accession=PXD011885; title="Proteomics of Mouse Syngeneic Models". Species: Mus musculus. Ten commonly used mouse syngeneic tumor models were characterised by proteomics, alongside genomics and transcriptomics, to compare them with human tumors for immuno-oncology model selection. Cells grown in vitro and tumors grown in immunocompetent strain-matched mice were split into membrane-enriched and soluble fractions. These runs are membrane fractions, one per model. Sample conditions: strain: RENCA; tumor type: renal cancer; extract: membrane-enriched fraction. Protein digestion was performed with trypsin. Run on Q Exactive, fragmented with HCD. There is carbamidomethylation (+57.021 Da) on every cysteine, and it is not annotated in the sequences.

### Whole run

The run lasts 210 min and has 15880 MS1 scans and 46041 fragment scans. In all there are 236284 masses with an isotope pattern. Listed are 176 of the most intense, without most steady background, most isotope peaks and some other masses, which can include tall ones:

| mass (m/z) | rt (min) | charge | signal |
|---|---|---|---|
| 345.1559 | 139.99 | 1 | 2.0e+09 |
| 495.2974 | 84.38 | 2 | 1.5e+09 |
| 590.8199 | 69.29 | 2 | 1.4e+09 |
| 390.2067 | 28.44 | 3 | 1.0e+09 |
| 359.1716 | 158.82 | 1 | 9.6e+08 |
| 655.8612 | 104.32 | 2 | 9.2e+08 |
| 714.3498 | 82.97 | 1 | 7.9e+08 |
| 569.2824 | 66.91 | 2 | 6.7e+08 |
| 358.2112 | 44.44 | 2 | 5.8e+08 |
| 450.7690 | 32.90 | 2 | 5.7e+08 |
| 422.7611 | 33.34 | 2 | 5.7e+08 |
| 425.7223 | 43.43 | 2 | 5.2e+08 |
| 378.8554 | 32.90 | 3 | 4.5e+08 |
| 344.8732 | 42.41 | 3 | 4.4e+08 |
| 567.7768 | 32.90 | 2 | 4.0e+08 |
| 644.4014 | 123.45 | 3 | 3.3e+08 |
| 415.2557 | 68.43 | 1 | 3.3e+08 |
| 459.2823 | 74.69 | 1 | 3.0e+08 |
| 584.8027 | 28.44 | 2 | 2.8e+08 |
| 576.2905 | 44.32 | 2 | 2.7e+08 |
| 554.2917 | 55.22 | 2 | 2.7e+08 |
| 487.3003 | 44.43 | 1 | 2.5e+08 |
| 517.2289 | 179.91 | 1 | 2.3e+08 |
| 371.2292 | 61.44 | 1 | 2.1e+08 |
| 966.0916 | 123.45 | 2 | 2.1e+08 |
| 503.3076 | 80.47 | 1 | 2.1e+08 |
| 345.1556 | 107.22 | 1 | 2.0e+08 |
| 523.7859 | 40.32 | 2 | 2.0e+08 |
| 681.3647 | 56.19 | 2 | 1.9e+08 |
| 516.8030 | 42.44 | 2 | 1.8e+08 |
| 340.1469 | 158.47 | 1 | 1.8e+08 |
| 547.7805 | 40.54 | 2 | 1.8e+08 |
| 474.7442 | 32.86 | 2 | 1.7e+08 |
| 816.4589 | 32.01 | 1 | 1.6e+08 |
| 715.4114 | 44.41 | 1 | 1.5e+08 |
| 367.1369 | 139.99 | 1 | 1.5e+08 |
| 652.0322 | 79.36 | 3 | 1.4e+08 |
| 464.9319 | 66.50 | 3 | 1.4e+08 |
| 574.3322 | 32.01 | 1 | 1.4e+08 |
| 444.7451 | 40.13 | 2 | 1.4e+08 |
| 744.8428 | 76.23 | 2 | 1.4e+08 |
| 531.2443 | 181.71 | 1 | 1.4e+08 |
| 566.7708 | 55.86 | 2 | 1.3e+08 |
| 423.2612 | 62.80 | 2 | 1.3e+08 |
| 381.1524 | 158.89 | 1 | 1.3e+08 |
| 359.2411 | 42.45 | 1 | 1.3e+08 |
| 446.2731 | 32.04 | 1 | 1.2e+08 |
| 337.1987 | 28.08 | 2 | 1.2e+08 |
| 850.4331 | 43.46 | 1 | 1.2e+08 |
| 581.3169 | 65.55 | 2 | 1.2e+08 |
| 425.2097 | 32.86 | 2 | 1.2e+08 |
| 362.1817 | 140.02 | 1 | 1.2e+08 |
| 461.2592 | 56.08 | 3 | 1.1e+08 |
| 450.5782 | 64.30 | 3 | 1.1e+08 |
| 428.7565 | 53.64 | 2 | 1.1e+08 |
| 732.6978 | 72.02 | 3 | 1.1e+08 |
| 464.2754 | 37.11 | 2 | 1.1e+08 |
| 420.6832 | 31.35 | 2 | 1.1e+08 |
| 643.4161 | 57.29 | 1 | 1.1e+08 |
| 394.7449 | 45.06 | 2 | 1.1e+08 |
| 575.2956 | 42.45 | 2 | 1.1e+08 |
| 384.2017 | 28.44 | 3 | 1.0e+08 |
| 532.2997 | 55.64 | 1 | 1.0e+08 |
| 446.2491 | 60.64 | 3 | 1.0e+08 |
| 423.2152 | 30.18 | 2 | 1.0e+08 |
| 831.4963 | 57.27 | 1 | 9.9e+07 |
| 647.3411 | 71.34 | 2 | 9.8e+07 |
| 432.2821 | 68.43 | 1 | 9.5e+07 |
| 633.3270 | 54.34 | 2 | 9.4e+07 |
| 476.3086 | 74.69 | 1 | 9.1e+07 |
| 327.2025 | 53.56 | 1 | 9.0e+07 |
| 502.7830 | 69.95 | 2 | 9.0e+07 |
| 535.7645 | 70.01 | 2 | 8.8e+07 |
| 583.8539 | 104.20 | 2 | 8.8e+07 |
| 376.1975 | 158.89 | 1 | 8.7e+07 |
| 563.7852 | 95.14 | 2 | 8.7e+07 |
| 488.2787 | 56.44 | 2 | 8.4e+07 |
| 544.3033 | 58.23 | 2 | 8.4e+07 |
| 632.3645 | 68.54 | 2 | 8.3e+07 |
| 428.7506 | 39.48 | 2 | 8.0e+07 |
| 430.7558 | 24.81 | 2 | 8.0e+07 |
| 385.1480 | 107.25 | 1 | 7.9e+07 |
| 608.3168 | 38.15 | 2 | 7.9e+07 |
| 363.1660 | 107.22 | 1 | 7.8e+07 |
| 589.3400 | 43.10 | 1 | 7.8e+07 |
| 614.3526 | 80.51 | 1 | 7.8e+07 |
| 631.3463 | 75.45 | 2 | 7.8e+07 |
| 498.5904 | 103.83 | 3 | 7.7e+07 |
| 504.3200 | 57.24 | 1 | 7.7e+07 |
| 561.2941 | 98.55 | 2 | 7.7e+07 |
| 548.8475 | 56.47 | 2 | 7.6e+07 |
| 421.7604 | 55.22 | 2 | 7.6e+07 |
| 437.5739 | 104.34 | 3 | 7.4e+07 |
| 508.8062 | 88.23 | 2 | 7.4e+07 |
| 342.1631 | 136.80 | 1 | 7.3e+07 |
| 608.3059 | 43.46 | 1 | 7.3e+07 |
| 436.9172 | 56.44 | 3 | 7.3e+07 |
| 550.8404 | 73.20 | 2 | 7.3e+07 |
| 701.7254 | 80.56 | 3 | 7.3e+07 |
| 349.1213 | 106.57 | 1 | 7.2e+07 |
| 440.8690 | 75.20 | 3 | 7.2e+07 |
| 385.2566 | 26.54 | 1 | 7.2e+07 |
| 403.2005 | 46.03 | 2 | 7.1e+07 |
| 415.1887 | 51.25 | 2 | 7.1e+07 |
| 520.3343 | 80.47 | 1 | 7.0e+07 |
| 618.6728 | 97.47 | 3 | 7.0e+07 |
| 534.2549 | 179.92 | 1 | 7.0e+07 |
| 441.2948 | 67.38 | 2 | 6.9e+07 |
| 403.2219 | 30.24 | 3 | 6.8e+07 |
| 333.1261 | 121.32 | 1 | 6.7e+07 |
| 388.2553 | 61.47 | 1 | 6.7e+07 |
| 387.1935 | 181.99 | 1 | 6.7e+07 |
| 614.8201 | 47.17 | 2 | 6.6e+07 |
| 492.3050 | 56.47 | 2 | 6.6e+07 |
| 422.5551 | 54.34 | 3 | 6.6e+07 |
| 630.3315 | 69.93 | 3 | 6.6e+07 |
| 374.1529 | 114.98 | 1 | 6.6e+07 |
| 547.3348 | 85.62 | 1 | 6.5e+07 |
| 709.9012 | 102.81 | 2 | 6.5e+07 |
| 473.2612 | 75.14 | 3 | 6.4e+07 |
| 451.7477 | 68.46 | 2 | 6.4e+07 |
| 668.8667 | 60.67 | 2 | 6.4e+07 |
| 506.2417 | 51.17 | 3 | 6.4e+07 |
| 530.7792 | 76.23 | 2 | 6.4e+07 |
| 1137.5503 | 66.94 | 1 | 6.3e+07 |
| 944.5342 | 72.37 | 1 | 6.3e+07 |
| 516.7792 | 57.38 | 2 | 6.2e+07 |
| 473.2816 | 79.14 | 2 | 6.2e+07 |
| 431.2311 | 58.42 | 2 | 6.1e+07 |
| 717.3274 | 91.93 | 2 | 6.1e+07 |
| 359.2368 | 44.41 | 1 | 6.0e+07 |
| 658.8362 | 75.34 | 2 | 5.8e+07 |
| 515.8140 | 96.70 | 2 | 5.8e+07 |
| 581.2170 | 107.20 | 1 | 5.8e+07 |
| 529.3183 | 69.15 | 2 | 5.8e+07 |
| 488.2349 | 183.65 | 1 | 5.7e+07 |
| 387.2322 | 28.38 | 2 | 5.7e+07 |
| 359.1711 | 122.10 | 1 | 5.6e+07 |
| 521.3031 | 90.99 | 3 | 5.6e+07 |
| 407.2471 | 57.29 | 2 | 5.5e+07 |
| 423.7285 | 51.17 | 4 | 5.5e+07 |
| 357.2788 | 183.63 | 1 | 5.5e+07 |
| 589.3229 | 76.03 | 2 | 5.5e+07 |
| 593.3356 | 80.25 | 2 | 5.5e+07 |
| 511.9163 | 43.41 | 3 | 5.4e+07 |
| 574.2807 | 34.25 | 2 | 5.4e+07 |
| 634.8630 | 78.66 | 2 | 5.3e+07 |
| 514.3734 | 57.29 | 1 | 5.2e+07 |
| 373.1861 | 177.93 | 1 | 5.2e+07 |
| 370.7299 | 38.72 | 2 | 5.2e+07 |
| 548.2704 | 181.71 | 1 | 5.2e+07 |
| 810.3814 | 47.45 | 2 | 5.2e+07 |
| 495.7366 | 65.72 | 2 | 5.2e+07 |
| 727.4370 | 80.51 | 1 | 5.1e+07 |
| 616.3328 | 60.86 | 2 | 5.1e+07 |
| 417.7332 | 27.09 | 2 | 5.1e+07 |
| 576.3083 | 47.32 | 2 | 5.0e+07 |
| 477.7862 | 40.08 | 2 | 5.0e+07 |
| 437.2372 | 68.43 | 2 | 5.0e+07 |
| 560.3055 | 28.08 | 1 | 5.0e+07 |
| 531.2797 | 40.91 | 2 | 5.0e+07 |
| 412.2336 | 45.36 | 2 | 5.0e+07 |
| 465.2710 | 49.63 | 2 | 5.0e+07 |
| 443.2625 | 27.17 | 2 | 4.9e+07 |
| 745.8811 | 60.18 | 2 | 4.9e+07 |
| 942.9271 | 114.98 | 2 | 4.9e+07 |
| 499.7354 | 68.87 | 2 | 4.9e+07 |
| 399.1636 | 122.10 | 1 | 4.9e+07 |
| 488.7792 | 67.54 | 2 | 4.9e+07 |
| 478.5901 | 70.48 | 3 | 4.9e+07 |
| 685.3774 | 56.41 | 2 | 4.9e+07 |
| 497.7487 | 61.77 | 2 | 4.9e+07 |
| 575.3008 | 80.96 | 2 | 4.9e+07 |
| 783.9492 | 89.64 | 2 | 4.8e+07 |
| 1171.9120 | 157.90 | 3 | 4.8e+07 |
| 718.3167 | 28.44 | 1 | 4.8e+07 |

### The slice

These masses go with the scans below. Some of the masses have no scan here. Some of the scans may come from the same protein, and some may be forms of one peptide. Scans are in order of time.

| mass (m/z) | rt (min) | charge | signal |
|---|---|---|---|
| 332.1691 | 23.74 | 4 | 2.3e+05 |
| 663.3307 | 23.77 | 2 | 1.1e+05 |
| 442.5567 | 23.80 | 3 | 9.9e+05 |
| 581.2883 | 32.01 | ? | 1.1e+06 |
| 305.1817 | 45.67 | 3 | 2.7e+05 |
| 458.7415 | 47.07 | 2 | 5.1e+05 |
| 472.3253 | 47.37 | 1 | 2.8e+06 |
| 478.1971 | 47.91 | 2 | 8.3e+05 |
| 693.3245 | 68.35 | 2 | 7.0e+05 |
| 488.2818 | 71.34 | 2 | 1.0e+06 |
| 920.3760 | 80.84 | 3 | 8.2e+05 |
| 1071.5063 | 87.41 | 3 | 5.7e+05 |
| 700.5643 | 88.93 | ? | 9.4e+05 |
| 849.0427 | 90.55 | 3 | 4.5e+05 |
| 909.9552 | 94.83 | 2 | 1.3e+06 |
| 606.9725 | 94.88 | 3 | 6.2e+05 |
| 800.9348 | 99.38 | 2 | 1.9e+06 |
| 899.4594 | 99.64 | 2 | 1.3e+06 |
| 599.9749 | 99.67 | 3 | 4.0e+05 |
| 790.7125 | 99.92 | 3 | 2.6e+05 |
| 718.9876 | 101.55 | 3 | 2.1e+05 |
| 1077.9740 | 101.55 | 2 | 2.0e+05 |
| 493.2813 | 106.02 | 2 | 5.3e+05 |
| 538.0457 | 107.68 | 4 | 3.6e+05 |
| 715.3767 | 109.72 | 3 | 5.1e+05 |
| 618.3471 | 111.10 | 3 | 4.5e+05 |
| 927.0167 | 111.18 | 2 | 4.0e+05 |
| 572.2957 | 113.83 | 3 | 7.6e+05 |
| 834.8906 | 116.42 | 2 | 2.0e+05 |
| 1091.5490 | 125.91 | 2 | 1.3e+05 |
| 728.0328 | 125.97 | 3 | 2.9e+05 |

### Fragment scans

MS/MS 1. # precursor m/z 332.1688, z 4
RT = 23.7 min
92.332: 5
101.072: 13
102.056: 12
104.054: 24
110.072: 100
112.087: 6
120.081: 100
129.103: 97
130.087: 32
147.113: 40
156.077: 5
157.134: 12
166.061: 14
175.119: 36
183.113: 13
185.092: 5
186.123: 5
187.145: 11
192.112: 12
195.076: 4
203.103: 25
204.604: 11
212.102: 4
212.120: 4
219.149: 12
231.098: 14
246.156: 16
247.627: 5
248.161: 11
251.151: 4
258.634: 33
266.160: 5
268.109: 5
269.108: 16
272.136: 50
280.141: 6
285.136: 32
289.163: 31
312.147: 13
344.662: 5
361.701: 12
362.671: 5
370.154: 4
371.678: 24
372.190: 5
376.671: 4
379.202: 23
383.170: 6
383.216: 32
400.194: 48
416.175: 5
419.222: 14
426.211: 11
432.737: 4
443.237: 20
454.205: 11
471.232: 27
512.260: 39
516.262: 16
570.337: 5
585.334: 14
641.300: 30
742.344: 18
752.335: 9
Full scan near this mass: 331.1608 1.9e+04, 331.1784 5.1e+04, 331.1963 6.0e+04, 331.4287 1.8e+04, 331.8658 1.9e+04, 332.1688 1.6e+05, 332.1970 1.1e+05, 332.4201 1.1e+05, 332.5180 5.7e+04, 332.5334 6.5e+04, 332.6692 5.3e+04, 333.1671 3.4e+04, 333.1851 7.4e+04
Likeliest peptide: RDQALTEEHAR 90%
Peak labels: imm H 110.072 | b2 272.136 | b3 400.194 | y4 512.260 | y1 175.119 | y3 383.216 | y5 641.300 | b4 471.232 | y6++ 371.678 | a4 443.237 | y6 742.344 | y2 246.156 | y5-H2O++ 312.147 | imm Q 101.072 | y3++ 192.112 | imm E 102.056 | b4-NH3 454.205 | imm R-NH3 112.087 | b3-NH3 383.170 | y4-H2O++ 247.627 | y6-H2O++ 362.671

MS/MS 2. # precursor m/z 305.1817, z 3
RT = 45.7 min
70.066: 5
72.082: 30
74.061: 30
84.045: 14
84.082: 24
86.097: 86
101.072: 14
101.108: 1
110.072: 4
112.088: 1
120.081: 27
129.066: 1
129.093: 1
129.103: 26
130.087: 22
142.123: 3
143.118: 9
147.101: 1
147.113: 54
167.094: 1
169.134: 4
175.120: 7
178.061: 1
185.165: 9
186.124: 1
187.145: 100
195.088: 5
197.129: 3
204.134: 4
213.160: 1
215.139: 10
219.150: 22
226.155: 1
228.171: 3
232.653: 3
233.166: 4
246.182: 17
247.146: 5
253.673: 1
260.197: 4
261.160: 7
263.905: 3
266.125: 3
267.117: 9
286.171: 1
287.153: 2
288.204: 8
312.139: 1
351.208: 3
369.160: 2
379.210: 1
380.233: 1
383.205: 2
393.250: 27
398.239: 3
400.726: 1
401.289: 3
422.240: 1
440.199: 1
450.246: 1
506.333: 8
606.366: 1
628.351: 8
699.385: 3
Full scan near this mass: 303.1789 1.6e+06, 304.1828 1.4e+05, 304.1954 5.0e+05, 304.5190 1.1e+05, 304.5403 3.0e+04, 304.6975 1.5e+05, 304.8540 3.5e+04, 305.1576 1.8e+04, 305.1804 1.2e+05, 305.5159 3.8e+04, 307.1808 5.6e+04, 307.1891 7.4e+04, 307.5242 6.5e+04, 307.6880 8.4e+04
Likeliest peptide: LGHAIAFGK 99%
Peak labels: imm L/I 86.097 | y1 147.113 | y1++ 74.061 | imm F 120.081 | y1-H2O 129.103 | imm K-NH3 84.082 | y1-NH3 130.087 | a2 143.118 | y2 204.134 | imm H 110.072 | internal-GHA 266.125 | y3 351.208 | y6 606.366 | imm K 101.108 | y2-H2O 186.124 | y4 422.240 | b4 379.210 | y8++ 400.726

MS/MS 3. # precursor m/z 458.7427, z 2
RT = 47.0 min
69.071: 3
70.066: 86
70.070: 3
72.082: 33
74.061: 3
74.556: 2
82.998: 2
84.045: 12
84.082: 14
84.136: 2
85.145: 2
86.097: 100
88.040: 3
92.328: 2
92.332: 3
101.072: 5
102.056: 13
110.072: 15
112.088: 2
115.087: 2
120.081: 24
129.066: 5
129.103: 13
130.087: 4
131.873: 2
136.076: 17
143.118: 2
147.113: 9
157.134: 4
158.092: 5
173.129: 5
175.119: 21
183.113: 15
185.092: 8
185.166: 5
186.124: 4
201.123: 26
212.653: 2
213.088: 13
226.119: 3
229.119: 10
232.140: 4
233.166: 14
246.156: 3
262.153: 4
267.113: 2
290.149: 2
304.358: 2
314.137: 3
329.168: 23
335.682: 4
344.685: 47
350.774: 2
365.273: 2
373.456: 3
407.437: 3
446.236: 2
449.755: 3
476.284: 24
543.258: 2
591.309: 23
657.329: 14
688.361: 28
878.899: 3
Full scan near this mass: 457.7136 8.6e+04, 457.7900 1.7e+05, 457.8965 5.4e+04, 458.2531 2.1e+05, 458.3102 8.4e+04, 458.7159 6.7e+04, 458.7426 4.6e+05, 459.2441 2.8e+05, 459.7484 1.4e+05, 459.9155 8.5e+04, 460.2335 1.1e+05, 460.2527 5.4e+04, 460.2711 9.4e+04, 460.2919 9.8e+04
Likeliest peptide: LDPDTISR 98%
Peak labels: imm L/I 86.097 | imm P 70.066 | y6++ 344.685 | y6 688.361 | a2 201.123 | y4 476.284 | y5 591.309 | y1 175.119 | internal-DP 213.088 | b2 229.119 | internal-DP-CO 185.092 | y1-NH3 158.092 | y6-H2O++ 335.682 | y2 262.153 | internal-PDT 314.137 | imm D 88.040 | imm T 74.061 | imm R-NH3 112.088

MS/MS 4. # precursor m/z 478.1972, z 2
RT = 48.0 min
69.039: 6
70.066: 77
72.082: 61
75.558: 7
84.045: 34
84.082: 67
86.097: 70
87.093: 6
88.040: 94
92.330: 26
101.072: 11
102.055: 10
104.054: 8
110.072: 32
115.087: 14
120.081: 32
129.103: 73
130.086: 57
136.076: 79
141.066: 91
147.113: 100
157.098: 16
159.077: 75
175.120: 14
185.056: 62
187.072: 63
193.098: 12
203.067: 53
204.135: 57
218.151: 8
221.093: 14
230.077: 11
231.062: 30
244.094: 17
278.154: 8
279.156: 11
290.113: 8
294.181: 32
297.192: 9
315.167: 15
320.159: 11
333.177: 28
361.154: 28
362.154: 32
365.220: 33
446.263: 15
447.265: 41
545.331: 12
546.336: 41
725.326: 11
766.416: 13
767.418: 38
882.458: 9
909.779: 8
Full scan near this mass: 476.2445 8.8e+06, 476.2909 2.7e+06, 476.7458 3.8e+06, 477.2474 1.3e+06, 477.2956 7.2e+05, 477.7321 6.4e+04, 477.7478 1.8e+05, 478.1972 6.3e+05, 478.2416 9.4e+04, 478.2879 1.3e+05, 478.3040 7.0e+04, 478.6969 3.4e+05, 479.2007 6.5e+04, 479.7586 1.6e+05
Likeliest peptide: DDDNMAFK 95%
Peak labels: y1 147.113 | a1 88.040 | y1-H2O 129.103 | imm K-NH3 84.082 | y1-NH3 130.086 | a2 203.067 | y3 365.220 | y2 294.181 | imm F 120.081 | b2 231.062 | y6 725.326 | imm M 104.054

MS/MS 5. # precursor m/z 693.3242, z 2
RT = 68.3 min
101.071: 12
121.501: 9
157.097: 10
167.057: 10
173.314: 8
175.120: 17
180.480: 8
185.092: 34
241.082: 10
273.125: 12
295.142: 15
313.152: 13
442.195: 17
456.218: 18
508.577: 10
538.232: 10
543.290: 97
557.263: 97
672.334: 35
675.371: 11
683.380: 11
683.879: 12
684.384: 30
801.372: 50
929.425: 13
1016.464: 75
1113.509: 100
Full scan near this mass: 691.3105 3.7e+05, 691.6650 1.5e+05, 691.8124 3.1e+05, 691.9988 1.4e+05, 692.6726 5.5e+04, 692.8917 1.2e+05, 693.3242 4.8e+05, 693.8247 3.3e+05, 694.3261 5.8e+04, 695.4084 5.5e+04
Likeliest peptide: [+42.0106]-MVPSQEEPAAER 99%
Peak labels: y10 1113.509 | y10++ 557.263 | y5 543.290 | y9 1016.464 | y7 801.372 | y6 672.334 | internal-PS 185.092 | y8-H2O++ 456.218 | internal-PSQE 442.195 | y1 175.120 | internal-PSQ-H2O 295.142 | internal-PSQ 313.152 | y8 929.425 | b2 273.125 | imm Q 101.071 | internal-PS-CO 157.097

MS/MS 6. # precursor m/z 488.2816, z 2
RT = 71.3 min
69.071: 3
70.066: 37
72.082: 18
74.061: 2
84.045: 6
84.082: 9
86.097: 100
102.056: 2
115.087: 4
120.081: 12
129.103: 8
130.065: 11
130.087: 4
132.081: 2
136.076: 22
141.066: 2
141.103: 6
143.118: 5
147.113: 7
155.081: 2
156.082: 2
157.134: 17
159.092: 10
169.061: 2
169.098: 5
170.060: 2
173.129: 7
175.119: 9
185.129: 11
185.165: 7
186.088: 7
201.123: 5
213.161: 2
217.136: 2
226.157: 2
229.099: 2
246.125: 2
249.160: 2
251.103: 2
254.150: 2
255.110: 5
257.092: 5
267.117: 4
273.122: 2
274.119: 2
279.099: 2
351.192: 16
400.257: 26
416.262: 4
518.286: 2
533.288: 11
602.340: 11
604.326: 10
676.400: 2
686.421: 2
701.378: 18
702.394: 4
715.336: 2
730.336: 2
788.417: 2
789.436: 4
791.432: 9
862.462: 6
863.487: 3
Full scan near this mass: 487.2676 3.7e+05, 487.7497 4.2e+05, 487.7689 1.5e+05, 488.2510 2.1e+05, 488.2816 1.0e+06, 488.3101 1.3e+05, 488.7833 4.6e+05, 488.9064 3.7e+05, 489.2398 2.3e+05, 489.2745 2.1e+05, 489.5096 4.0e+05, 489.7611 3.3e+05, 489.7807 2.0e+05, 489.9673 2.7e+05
Likeliest peptide: IADYLPGVK 99%
Peak labels: imm L/I 86.097 | imm P 70.066 | y4 400.257 | imm Y 136.076 | imm V 72.082 | a2 157.134 | b2 185.129 | imm K-NH3 84.082 | y7 791.432 | y1-H2O 129.103 | y1 147.113 | y8 862.462 | y1-NH3 130.087 | internal-DY-CO 251.103 | y6 676.400 | internal-PGV 254.150 | internal-DY 279.099 | internal-PG 155.081

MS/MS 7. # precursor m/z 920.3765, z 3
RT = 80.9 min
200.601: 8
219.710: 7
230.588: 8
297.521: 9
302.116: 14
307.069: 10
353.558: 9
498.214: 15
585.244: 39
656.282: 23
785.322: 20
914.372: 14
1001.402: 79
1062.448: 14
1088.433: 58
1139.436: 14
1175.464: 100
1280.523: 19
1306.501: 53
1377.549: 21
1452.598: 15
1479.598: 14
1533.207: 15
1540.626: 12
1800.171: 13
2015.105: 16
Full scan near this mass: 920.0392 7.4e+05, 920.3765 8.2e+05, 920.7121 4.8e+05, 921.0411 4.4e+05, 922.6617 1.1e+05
Likeliest peptide: WDSSSRDEVSMTAMSSSEEASCYR isolated at M+1 99%
Peak labels: y10 1175.464 | y8 1001.402 | y9 1088.433 | y11 1306.501 | y4 585.244 | y5 656.282 | y12 1377.549 | y6 785.322 | b11 1280.523 | b13 1452.598 | y3 498.214 | y7 914.372 | b2 302.116 | b9 1062.448

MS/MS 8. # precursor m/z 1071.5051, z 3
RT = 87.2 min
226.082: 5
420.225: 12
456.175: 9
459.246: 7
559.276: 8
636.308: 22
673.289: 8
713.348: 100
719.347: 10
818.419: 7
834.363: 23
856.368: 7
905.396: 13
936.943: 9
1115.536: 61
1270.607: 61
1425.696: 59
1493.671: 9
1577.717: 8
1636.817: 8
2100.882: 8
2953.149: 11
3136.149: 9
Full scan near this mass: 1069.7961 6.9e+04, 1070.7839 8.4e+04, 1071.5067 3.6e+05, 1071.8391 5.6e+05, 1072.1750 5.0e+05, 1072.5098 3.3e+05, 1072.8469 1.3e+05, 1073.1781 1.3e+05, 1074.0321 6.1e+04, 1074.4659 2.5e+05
Likeliest peptide: ETNEAQPPGPAPSDDAPLPGPGPSDVSDVAAEK 60%; another sequence or form 40%
Peak labels: y15++ 713.348 | y27++ 1270.607 | y15 1425.696 | y13++ 636.308 | internal-PPGPA 420.225 | y7 719.347 | b4-H2O 456.175 | y11++ 559.276 | b6 673.289 | y8 818.419

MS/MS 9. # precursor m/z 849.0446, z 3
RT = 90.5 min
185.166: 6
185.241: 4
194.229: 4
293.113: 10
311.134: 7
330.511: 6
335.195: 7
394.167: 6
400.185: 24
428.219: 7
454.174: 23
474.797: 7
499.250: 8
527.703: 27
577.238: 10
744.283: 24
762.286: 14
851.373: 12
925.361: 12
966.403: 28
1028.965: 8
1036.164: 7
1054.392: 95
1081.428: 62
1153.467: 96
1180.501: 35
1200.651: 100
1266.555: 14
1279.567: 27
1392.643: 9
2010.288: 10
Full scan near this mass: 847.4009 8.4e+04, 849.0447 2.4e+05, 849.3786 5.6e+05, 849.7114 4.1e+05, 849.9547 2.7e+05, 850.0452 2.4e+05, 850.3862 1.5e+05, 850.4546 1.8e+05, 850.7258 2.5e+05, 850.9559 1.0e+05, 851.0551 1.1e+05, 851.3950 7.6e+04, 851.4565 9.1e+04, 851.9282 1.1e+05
Likeliest peptide: HDCTFTYEVIVVDDGSEDQTSK 90%
Peak labels: b9 1153.467 | b8 1054.392 | y10 1081.428 | y11 1180.501 | y9 966.403 | b8++ 527.703 | y12 1279.567 | b6-H2O 744.283 | b7-H2O++ 454.174 | b6 762.286 | b10 1266.555 | y8 851.373 | b7 925.361 | b9++ 577.238 | internal-YE 293.113 | y13 1392.643 | y3 335.195

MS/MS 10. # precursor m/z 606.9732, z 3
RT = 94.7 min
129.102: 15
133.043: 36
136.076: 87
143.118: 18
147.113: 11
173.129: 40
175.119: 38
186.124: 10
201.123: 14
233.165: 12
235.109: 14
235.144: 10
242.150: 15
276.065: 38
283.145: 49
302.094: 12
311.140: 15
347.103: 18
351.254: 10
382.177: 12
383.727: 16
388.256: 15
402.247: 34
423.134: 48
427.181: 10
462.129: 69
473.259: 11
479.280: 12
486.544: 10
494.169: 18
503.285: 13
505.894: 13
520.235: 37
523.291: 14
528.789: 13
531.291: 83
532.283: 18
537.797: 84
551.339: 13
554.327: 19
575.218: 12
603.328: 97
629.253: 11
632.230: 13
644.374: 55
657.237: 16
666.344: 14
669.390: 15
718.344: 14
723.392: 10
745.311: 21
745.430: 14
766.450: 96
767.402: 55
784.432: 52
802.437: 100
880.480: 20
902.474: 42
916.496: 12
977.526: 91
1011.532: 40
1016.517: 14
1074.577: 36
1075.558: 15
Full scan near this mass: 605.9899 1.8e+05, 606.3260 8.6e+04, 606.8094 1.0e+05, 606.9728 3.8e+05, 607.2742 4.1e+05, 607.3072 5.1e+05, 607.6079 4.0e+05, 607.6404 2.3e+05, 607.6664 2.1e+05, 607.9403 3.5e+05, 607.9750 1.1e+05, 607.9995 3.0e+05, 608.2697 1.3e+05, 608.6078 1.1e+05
Likeliest peptide: AVCGEDLPPLTYDQLK 99%
Peak labels: y8 977.526 | imm Y 136.076 | y9++ 537.797 | internal-CGED 462.129 | y6 767.402 | imm C(cam) 133.043 | y9 1074.577 | b7 745.311 | y7 880.480 | internal-CGE 347.103 | a2 143.118 | y3 388.256 | y1-H2O 129.102 | y5 666.344 | internal-PLTYDQ 718.344 | y4 503.285 | b6 632.230 | y9-H2O++ 528.789 | y1 147.113

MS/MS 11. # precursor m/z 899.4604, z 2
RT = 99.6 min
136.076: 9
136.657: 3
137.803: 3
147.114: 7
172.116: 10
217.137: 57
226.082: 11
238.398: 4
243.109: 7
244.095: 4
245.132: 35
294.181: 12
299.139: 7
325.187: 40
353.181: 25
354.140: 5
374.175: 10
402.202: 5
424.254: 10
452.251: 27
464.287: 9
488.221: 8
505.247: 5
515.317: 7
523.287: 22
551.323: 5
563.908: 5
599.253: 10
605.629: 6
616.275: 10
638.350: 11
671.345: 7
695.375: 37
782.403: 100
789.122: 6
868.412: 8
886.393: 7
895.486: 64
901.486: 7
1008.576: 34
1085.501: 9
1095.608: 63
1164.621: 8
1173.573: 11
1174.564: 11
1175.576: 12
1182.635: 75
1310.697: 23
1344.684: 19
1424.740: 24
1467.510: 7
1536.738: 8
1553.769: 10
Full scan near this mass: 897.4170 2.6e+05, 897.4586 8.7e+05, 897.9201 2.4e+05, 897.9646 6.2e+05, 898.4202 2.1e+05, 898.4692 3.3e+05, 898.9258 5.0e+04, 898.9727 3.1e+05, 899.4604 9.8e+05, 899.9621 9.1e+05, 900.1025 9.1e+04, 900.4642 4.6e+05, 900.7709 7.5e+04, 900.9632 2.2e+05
Likeliest peptide: MLENQSSLLSGSSGIFK 99%
Peak labels: y8 782.403 | y12 1182.635 | y9 895.486 | y11 1095.608 | a2 217.137 | y7 695.375 | b2 245.132 | y10 1008.576 | y14 1424.740 | y13 1310.697 | y2 294.181 | y6 638.350 | internal-EN-H2O 226.082 | b5 616.275 | b3 374.175 | b5-NH3 599.253 | y15 1553.769 | y4 464.287 | y12-H2O 1164.621 | b4 488.221 | y15-NH3 1536.738 | internal-NQ 243.109 | y1 147.114 | b8-NH3 886.393 | y5 551.323 | internal-EN 244.095

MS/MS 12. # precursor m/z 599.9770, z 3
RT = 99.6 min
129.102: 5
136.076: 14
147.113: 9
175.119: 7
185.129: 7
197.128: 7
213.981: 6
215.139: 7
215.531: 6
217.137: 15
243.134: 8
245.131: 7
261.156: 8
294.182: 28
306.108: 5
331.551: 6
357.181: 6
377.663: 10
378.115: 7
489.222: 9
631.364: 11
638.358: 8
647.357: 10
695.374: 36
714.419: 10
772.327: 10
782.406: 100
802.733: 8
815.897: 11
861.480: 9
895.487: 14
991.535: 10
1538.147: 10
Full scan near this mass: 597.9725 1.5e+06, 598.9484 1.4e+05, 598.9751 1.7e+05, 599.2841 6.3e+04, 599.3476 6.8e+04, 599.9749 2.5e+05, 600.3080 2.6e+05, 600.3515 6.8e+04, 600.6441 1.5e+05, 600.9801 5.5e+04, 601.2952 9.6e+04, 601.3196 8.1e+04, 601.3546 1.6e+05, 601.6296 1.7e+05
The same neutral mass as scan 11, at another charge and at about the same time. The peaks in common include that scan's b2, y1, y2, y6, y7, y8 and y9.
Likeliest peptide: MLENQSSLLSGSSGIFK 90%
Peak labels: y8 782.406 | y7 695.374 | y2 294.182 | a2 217.137 | y9 895.487 | b7-H2O 772.327 | y1 147.113 | y6 638.358 | internal-LE 243.134 | internal-LE-CO 215.139 | b2 245.131 | y1-H2O 129.102

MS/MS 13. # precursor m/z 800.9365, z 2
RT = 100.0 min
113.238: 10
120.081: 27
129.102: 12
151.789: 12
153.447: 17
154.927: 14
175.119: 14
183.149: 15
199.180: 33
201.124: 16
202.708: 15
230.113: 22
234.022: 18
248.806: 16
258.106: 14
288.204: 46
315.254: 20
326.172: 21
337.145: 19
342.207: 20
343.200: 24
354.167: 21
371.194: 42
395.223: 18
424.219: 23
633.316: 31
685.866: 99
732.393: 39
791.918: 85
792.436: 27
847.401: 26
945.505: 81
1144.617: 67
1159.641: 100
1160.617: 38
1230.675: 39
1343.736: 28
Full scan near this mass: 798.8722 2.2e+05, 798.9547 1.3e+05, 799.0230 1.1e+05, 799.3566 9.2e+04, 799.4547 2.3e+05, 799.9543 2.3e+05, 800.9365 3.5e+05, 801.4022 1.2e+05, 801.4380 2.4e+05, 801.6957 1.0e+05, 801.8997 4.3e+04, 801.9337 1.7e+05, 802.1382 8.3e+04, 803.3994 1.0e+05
Likeliest peptide: QELATLNVVTEDLR 99%
Peak labels: y10 1159.641 | prec-H2O++ 791.918 | y8 945.505 | y2 288.204 | b3 371.194 | y11 1230.675 | y6 732.393 | y5 633.316 | a3 343.200 | b4-H2O 424.219 | a2 230.113 | b3-NH3 354.167 | internal-VT 201.124 | b2 258.106 | y1 175.119

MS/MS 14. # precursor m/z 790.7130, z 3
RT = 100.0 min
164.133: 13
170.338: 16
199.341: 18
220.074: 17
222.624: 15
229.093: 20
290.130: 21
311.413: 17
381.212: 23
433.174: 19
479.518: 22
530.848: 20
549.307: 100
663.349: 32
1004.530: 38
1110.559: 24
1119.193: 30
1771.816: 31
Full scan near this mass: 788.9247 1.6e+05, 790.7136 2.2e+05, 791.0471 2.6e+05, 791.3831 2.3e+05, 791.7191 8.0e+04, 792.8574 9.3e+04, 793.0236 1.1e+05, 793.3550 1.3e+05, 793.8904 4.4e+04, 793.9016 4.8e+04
Likeliest peptide: WMEFDRTETAVNNLNPAFSK 60%; another sequence or form 40%
Peak labels: y5 549.307 | y9 1004.530 | y6 663.349 | y3 381.212 | a2 290.130 | internal-NN 229.093

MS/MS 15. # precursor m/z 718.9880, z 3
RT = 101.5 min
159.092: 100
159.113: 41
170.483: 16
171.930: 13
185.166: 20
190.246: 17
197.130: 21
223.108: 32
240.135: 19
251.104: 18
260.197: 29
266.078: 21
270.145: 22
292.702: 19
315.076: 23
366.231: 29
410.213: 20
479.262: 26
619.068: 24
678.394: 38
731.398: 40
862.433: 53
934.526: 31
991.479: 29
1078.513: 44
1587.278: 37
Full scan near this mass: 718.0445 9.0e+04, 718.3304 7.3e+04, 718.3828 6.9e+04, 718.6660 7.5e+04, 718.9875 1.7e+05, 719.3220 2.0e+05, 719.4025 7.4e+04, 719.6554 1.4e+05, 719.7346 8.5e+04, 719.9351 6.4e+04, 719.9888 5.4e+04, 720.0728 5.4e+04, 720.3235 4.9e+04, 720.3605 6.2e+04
Likeliest peptide: GTWEELCNSSEMENEVLK 90%
Peak labels: imm W 159.092 | y7 862.433 | y9 1078.513 | y6 731.398 | y8 991.479 | y2 260.197

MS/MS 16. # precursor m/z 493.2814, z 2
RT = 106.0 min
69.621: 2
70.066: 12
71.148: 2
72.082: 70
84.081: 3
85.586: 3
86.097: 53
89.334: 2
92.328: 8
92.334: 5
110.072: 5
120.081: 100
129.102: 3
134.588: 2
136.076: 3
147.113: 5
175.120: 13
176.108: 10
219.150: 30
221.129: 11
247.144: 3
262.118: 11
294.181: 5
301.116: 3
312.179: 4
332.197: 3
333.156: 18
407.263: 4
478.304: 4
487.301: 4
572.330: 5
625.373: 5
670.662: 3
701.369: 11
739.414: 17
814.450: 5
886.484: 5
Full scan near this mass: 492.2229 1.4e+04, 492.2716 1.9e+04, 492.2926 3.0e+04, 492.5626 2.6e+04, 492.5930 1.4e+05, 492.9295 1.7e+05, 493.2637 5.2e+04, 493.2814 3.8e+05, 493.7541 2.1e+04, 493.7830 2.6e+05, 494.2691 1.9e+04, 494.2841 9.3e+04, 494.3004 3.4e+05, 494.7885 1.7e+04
Likeliest peptide: VFNFALFK 99%
Peak labels: imm F 120.081 | imm V 72.082 | imm L/I 86.097 | a2 219.150 | internal-NFA 333.156 | y6 739.414 | internal-FN 262.118 | y2 294.181 | y1 147.113 | y5 625.373 | y7 886.484 | y3 407.263 | y4 478.304 | b2 247.144 | imm K-NH3 84.081 | y1-H2O 129.102 | internal-FAL 332.197

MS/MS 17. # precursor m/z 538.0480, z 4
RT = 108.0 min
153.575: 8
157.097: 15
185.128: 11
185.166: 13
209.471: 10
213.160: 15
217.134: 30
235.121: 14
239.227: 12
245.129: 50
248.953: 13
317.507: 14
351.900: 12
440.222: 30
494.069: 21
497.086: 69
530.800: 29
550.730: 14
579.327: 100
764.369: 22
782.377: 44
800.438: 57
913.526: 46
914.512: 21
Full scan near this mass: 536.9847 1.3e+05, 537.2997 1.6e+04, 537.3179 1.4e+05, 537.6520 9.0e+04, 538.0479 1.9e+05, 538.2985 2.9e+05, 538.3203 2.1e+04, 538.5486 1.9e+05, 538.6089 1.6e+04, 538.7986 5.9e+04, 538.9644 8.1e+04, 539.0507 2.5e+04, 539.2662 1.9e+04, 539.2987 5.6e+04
Likeliest peptide: SPPHIYSPIPFLGHAIAFGK 90%
Peak labels: y11++ 579.327 | y8 800.438 | internal-PF 245.129 | y9 913.526 | b7 782.377 | internal-PF-CO 217.134 | b8++ 440.222 | y10++ 530.800 | b7-H2O 764.369 | a2 157.097 | internal-PH 235.121 | internal-AI 185.128

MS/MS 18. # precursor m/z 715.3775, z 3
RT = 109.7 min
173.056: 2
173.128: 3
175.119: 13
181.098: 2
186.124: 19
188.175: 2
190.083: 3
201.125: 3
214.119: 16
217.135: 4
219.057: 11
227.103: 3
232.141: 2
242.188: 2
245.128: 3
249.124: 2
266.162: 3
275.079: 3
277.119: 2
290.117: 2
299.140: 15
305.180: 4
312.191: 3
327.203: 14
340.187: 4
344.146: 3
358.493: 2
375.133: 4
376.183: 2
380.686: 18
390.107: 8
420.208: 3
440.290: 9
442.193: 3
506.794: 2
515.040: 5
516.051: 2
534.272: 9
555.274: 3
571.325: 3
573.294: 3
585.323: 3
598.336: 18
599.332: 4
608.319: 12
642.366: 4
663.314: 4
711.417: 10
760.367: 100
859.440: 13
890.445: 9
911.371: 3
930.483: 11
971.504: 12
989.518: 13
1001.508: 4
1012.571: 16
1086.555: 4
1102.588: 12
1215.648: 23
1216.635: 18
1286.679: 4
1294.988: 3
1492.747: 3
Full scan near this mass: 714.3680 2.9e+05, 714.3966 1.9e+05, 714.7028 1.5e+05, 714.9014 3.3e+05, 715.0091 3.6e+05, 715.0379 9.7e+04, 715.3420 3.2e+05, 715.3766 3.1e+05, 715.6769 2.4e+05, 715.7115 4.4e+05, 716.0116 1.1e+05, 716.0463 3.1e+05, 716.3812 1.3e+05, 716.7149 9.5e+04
Likeliest peptide: GDTSVLKPTLMAAVPEIMDR 99%
Peak labels: y6 760.367 | y6++ 380.686 | b10 1012.571 | internal-KPT 327.203 | y1 175.119 | y7 859.440 | y8 930.483 | internal-LKPT 440.290 | y4 534.272 | y5 663.314 | internal-PEI 340.187 | y9 1001.508 | b6-H2O 555.274 | b6 573.294 | b5-H2O 442.193 | internal-PTL 312.191 | b10++ 506.794 | b2 173.056

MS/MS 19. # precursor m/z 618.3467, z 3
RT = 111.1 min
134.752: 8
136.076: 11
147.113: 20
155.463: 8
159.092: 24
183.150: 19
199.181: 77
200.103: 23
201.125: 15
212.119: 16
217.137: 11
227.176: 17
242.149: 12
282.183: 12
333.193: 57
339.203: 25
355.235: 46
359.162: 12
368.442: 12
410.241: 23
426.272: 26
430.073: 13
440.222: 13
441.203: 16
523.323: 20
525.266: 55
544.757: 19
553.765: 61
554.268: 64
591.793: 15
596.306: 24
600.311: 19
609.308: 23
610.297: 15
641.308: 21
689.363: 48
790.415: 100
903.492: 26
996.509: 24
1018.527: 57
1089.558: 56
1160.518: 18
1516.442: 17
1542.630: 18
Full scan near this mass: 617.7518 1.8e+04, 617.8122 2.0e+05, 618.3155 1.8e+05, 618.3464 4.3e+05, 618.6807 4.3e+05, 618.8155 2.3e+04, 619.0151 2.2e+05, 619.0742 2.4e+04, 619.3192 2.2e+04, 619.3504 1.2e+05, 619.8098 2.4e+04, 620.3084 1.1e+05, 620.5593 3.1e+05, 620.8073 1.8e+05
Likeliest peptide: LLQAPLQADLTEQVWK 99%
Peak labels: y6 790.415 | a2 199.181 | y2 333.193 | y8 1018.527 | y9 1089.558 | internal-PLQAD 525.266 | y5 689.363 | b3 355.235 | b4 426.272 | y7 903.492 | internal-PLQ 339.203 | imm W 159.092 | internal-QA 200.103 | internal-LQAP 410.241 | y10++ 609.308 | y1 147.113 | b5 523.323 | y10-H2O++ 600.311 | b2 227.176 | internal-APL 282.183 | internal-LQ 242.149

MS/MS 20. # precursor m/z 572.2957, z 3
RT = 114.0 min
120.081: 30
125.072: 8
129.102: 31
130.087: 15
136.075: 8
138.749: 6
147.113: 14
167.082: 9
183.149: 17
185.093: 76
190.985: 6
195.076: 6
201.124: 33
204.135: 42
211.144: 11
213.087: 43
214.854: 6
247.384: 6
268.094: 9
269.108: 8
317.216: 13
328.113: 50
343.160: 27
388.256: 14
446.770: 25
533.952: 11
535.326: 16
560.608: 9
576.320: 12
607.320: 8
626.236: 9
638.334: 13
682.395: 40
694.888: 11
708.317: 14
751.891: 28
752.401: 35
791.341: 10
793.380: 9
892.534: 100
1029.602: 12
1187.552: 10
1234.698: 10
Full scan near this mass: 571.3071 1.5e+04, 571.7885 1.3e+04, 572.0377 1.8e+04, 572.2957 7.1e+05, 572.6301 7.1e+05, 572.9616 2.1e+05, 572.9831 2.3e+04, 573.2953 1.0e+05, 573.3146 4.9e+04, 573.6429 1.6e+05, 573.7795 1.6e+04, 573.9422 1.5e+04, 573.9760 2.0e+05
Likeliest peptide: DPDINMHPLFFALGK 99%
Peak labels: y8 892.534 | a2 185.093 | b3 328.113 | b2 213.087 | y2 204.135 | y6 682.395 | y1-H2O 129.102 | imm F 120.081 | y13++ 751.891 | internal-DIN 343.160 | y8++ 446.770 | internal-PL-CO 183.149 | y5 535.326 | y1-NH3 130.087 | y4 388.256 | y1 147.113 | internal-PDINMH 708.317 | y3 317.216 | internal-PLFFA 576.320 | y9 1029.602 | y14+++ 533.952 | internal-PL 211.144 | internal-MH 269.108 | b2-H2O 195.076

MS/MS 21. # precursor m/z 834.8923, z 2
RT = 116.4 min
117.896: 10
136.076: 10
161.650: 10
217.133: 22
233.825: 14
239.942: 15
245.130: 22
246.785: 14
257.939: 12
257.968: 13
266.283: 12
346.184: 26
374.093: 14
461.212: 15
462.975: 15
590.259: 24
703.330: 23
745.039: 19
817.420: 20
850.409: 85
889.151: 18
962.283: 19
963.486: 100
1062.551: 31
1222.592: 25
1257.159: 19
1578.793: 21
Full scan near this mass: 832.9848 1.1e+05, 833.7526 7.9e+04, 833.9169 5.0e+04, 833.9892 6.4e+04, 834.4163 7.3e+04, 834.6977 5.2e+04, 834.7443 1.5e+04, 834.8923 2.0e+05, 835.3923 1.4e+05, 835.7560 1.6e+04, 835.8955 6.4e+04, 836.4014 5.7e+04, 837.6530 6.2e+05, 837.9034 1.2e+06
Likeliest peptide: SDPFCVLFIEDNGR 99%
Peak labels: y8 963.486 | y7 850.409 | y9 1062.551 | y3 346.184 | y10 1222.592 | y5 590.259 | y6 703.330 | internal-PF 245.130 | internal-PF-CO 217.133 | y4 461.212

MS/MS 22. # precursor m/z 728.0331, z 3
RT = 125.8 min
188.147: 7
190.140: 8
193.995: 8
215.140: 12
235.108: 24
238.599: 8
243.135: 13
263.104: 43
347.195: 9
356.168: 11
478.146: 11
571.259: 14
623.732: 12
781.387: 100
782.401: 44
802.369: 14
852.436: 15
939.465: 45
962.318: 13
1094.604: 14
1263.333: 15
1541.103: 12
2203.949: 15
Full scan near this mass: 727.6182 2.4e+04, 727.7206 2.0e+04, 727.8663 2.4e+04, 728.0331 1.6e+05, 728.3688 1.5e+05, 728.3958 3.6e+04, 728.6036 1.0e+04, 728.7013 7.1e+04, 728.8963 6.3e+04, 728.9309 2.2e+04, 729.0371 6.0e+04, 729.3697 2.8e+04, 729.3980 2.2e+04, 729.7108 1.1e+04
Likeliest peptide: ELMGEEILGASLSAPLTCYK 90%
Peak labels: y6 781.387 | y8 939.465 | y7 852.436 | b7 802.369 | y4 571.259 | b2 243.135 | a2 215.140 | b3-H2O 356.168

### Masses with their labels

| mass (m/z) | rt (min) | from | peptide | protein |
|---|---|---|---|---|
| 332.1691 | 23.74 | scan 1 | RDQALTEEHAR | Actn1 |
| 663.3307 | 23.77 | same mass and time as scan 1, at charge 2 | RDQALTEEHAR | Actn1 |
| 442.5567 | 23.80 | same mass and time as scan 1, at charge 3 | RDQALTEEHAR | Actn1 |
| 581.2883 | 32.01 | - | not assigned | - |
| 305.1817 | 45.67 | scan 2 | LGHAIAFGK | Cyp51a1 |
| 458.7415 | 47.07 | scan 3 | LDPDTISR | P4ha2 |
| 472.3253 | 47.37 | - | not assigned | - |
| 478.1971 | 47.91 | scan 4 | DDDNMAFK | Slc16a10 |
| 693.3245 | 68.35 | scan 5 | [+42.0106]-MVPSQEEPAAER | Slc16a10 |
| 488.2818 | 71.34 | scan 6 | IADYLPGVK | Slc16a10 |
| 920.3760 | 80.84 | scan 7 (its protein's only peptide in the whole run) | WDSSSRDEVSMTAMSSSEEASCYR isolated at M+1 | Smim1 (rests on one peptide) |
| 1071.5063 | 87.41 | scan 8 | ETNEAQPPGPAPSDDAPLPGPGPSDVSDVAAEK (uncertain) | Slc16a10, if the peptide is right |
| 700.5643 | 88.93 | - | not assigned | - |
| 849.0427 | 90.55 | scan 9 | HDCTFTYEVIVVDDGSEDQTSK | Alg5 |
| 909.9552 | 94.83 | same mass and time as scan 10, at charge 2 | AVCGEDLPPLTYDQLK | Cyp51a1 |
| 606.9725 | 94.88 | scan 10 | AVCGEDLPPLTYDQLK | Cyp51a1 |
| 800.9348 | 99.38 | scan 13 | QELATLNVVTEDLR | Scara5 |
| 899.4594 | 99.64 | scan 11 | MLENQSSLLSGSSGIFK | Slc16a10 |
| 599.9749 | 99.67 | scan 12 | MLENQSSLLSGSSGIFK | Slc16a10 |
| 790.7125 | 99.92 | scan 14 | WMEFDRTETAVNNLNPAFSK (uncertain) | Cpne2, if the peptide is right |
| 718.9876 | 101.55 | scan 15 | GTWEELCNSSEMENEVLK | Acsl3 |
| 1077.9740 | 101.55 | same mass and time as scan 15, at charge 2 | GTWEELCNSSEMENEVLK | Acsl3 |
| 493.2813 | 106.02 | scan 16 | VFNFALFK | Slc16a10 |
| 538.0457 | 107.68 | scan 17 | SPPHIYSPIPFLGHAIAFGK | Cyp51a1 |
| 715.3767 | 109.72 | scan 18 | GDTSVLKPTLMAAVPEIMDR | Acsl3 |
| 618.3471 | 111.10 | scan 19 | LLQAPLQADLTEQVWK | Scara5 |
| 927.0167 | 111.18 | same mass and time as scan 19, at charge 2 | LLQAPLQADLTEQVWK | Scara5 |
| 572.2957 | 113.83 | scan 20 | DPDINMHPLFFALGK | Fads1 |
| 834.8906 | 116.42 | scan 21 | SDPFCVLFIEDNGR | Cpne2 |
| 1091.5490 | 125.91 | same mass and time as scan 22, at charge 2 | ELMGEEILGASLSAPLTCYK | Lars1 |
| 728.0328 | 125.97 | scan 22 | ELMGEEILGASLSAPLTCYK | Lars1 |

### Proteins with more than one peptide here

- Scans 2, 10 and 17: 3 peptides of Lanosterol 14-alpha demethylase (Cyp51a1, Q8K0C4). These scans cover residues 60-79 and 343-358 of its 503 residues.
- Scans 4, 5, 6, 11, 12 and 16: 5 peptides of Monocarboxylate transporter 10 (Slc16a10, Q3U9N9). These scans cover residues 1-12, 103-110, 279-286, 346-354 and 489-505 of its 512 residues. Scan 8 may belong here too.
- Scans 13 and 19: 2 peptides of Scavenger receptor class A member 5 (Scara5, Q8K299). These scans cover residues 112-127 and 275-288 of its 491 residues.
- Scans 15 and 18: 2 peptides of Fatty acid CoA ligase Acsl3 (Acsl3, Q9CZW4). These scans cover residues 370-389 and 643-660 of its 720 residues.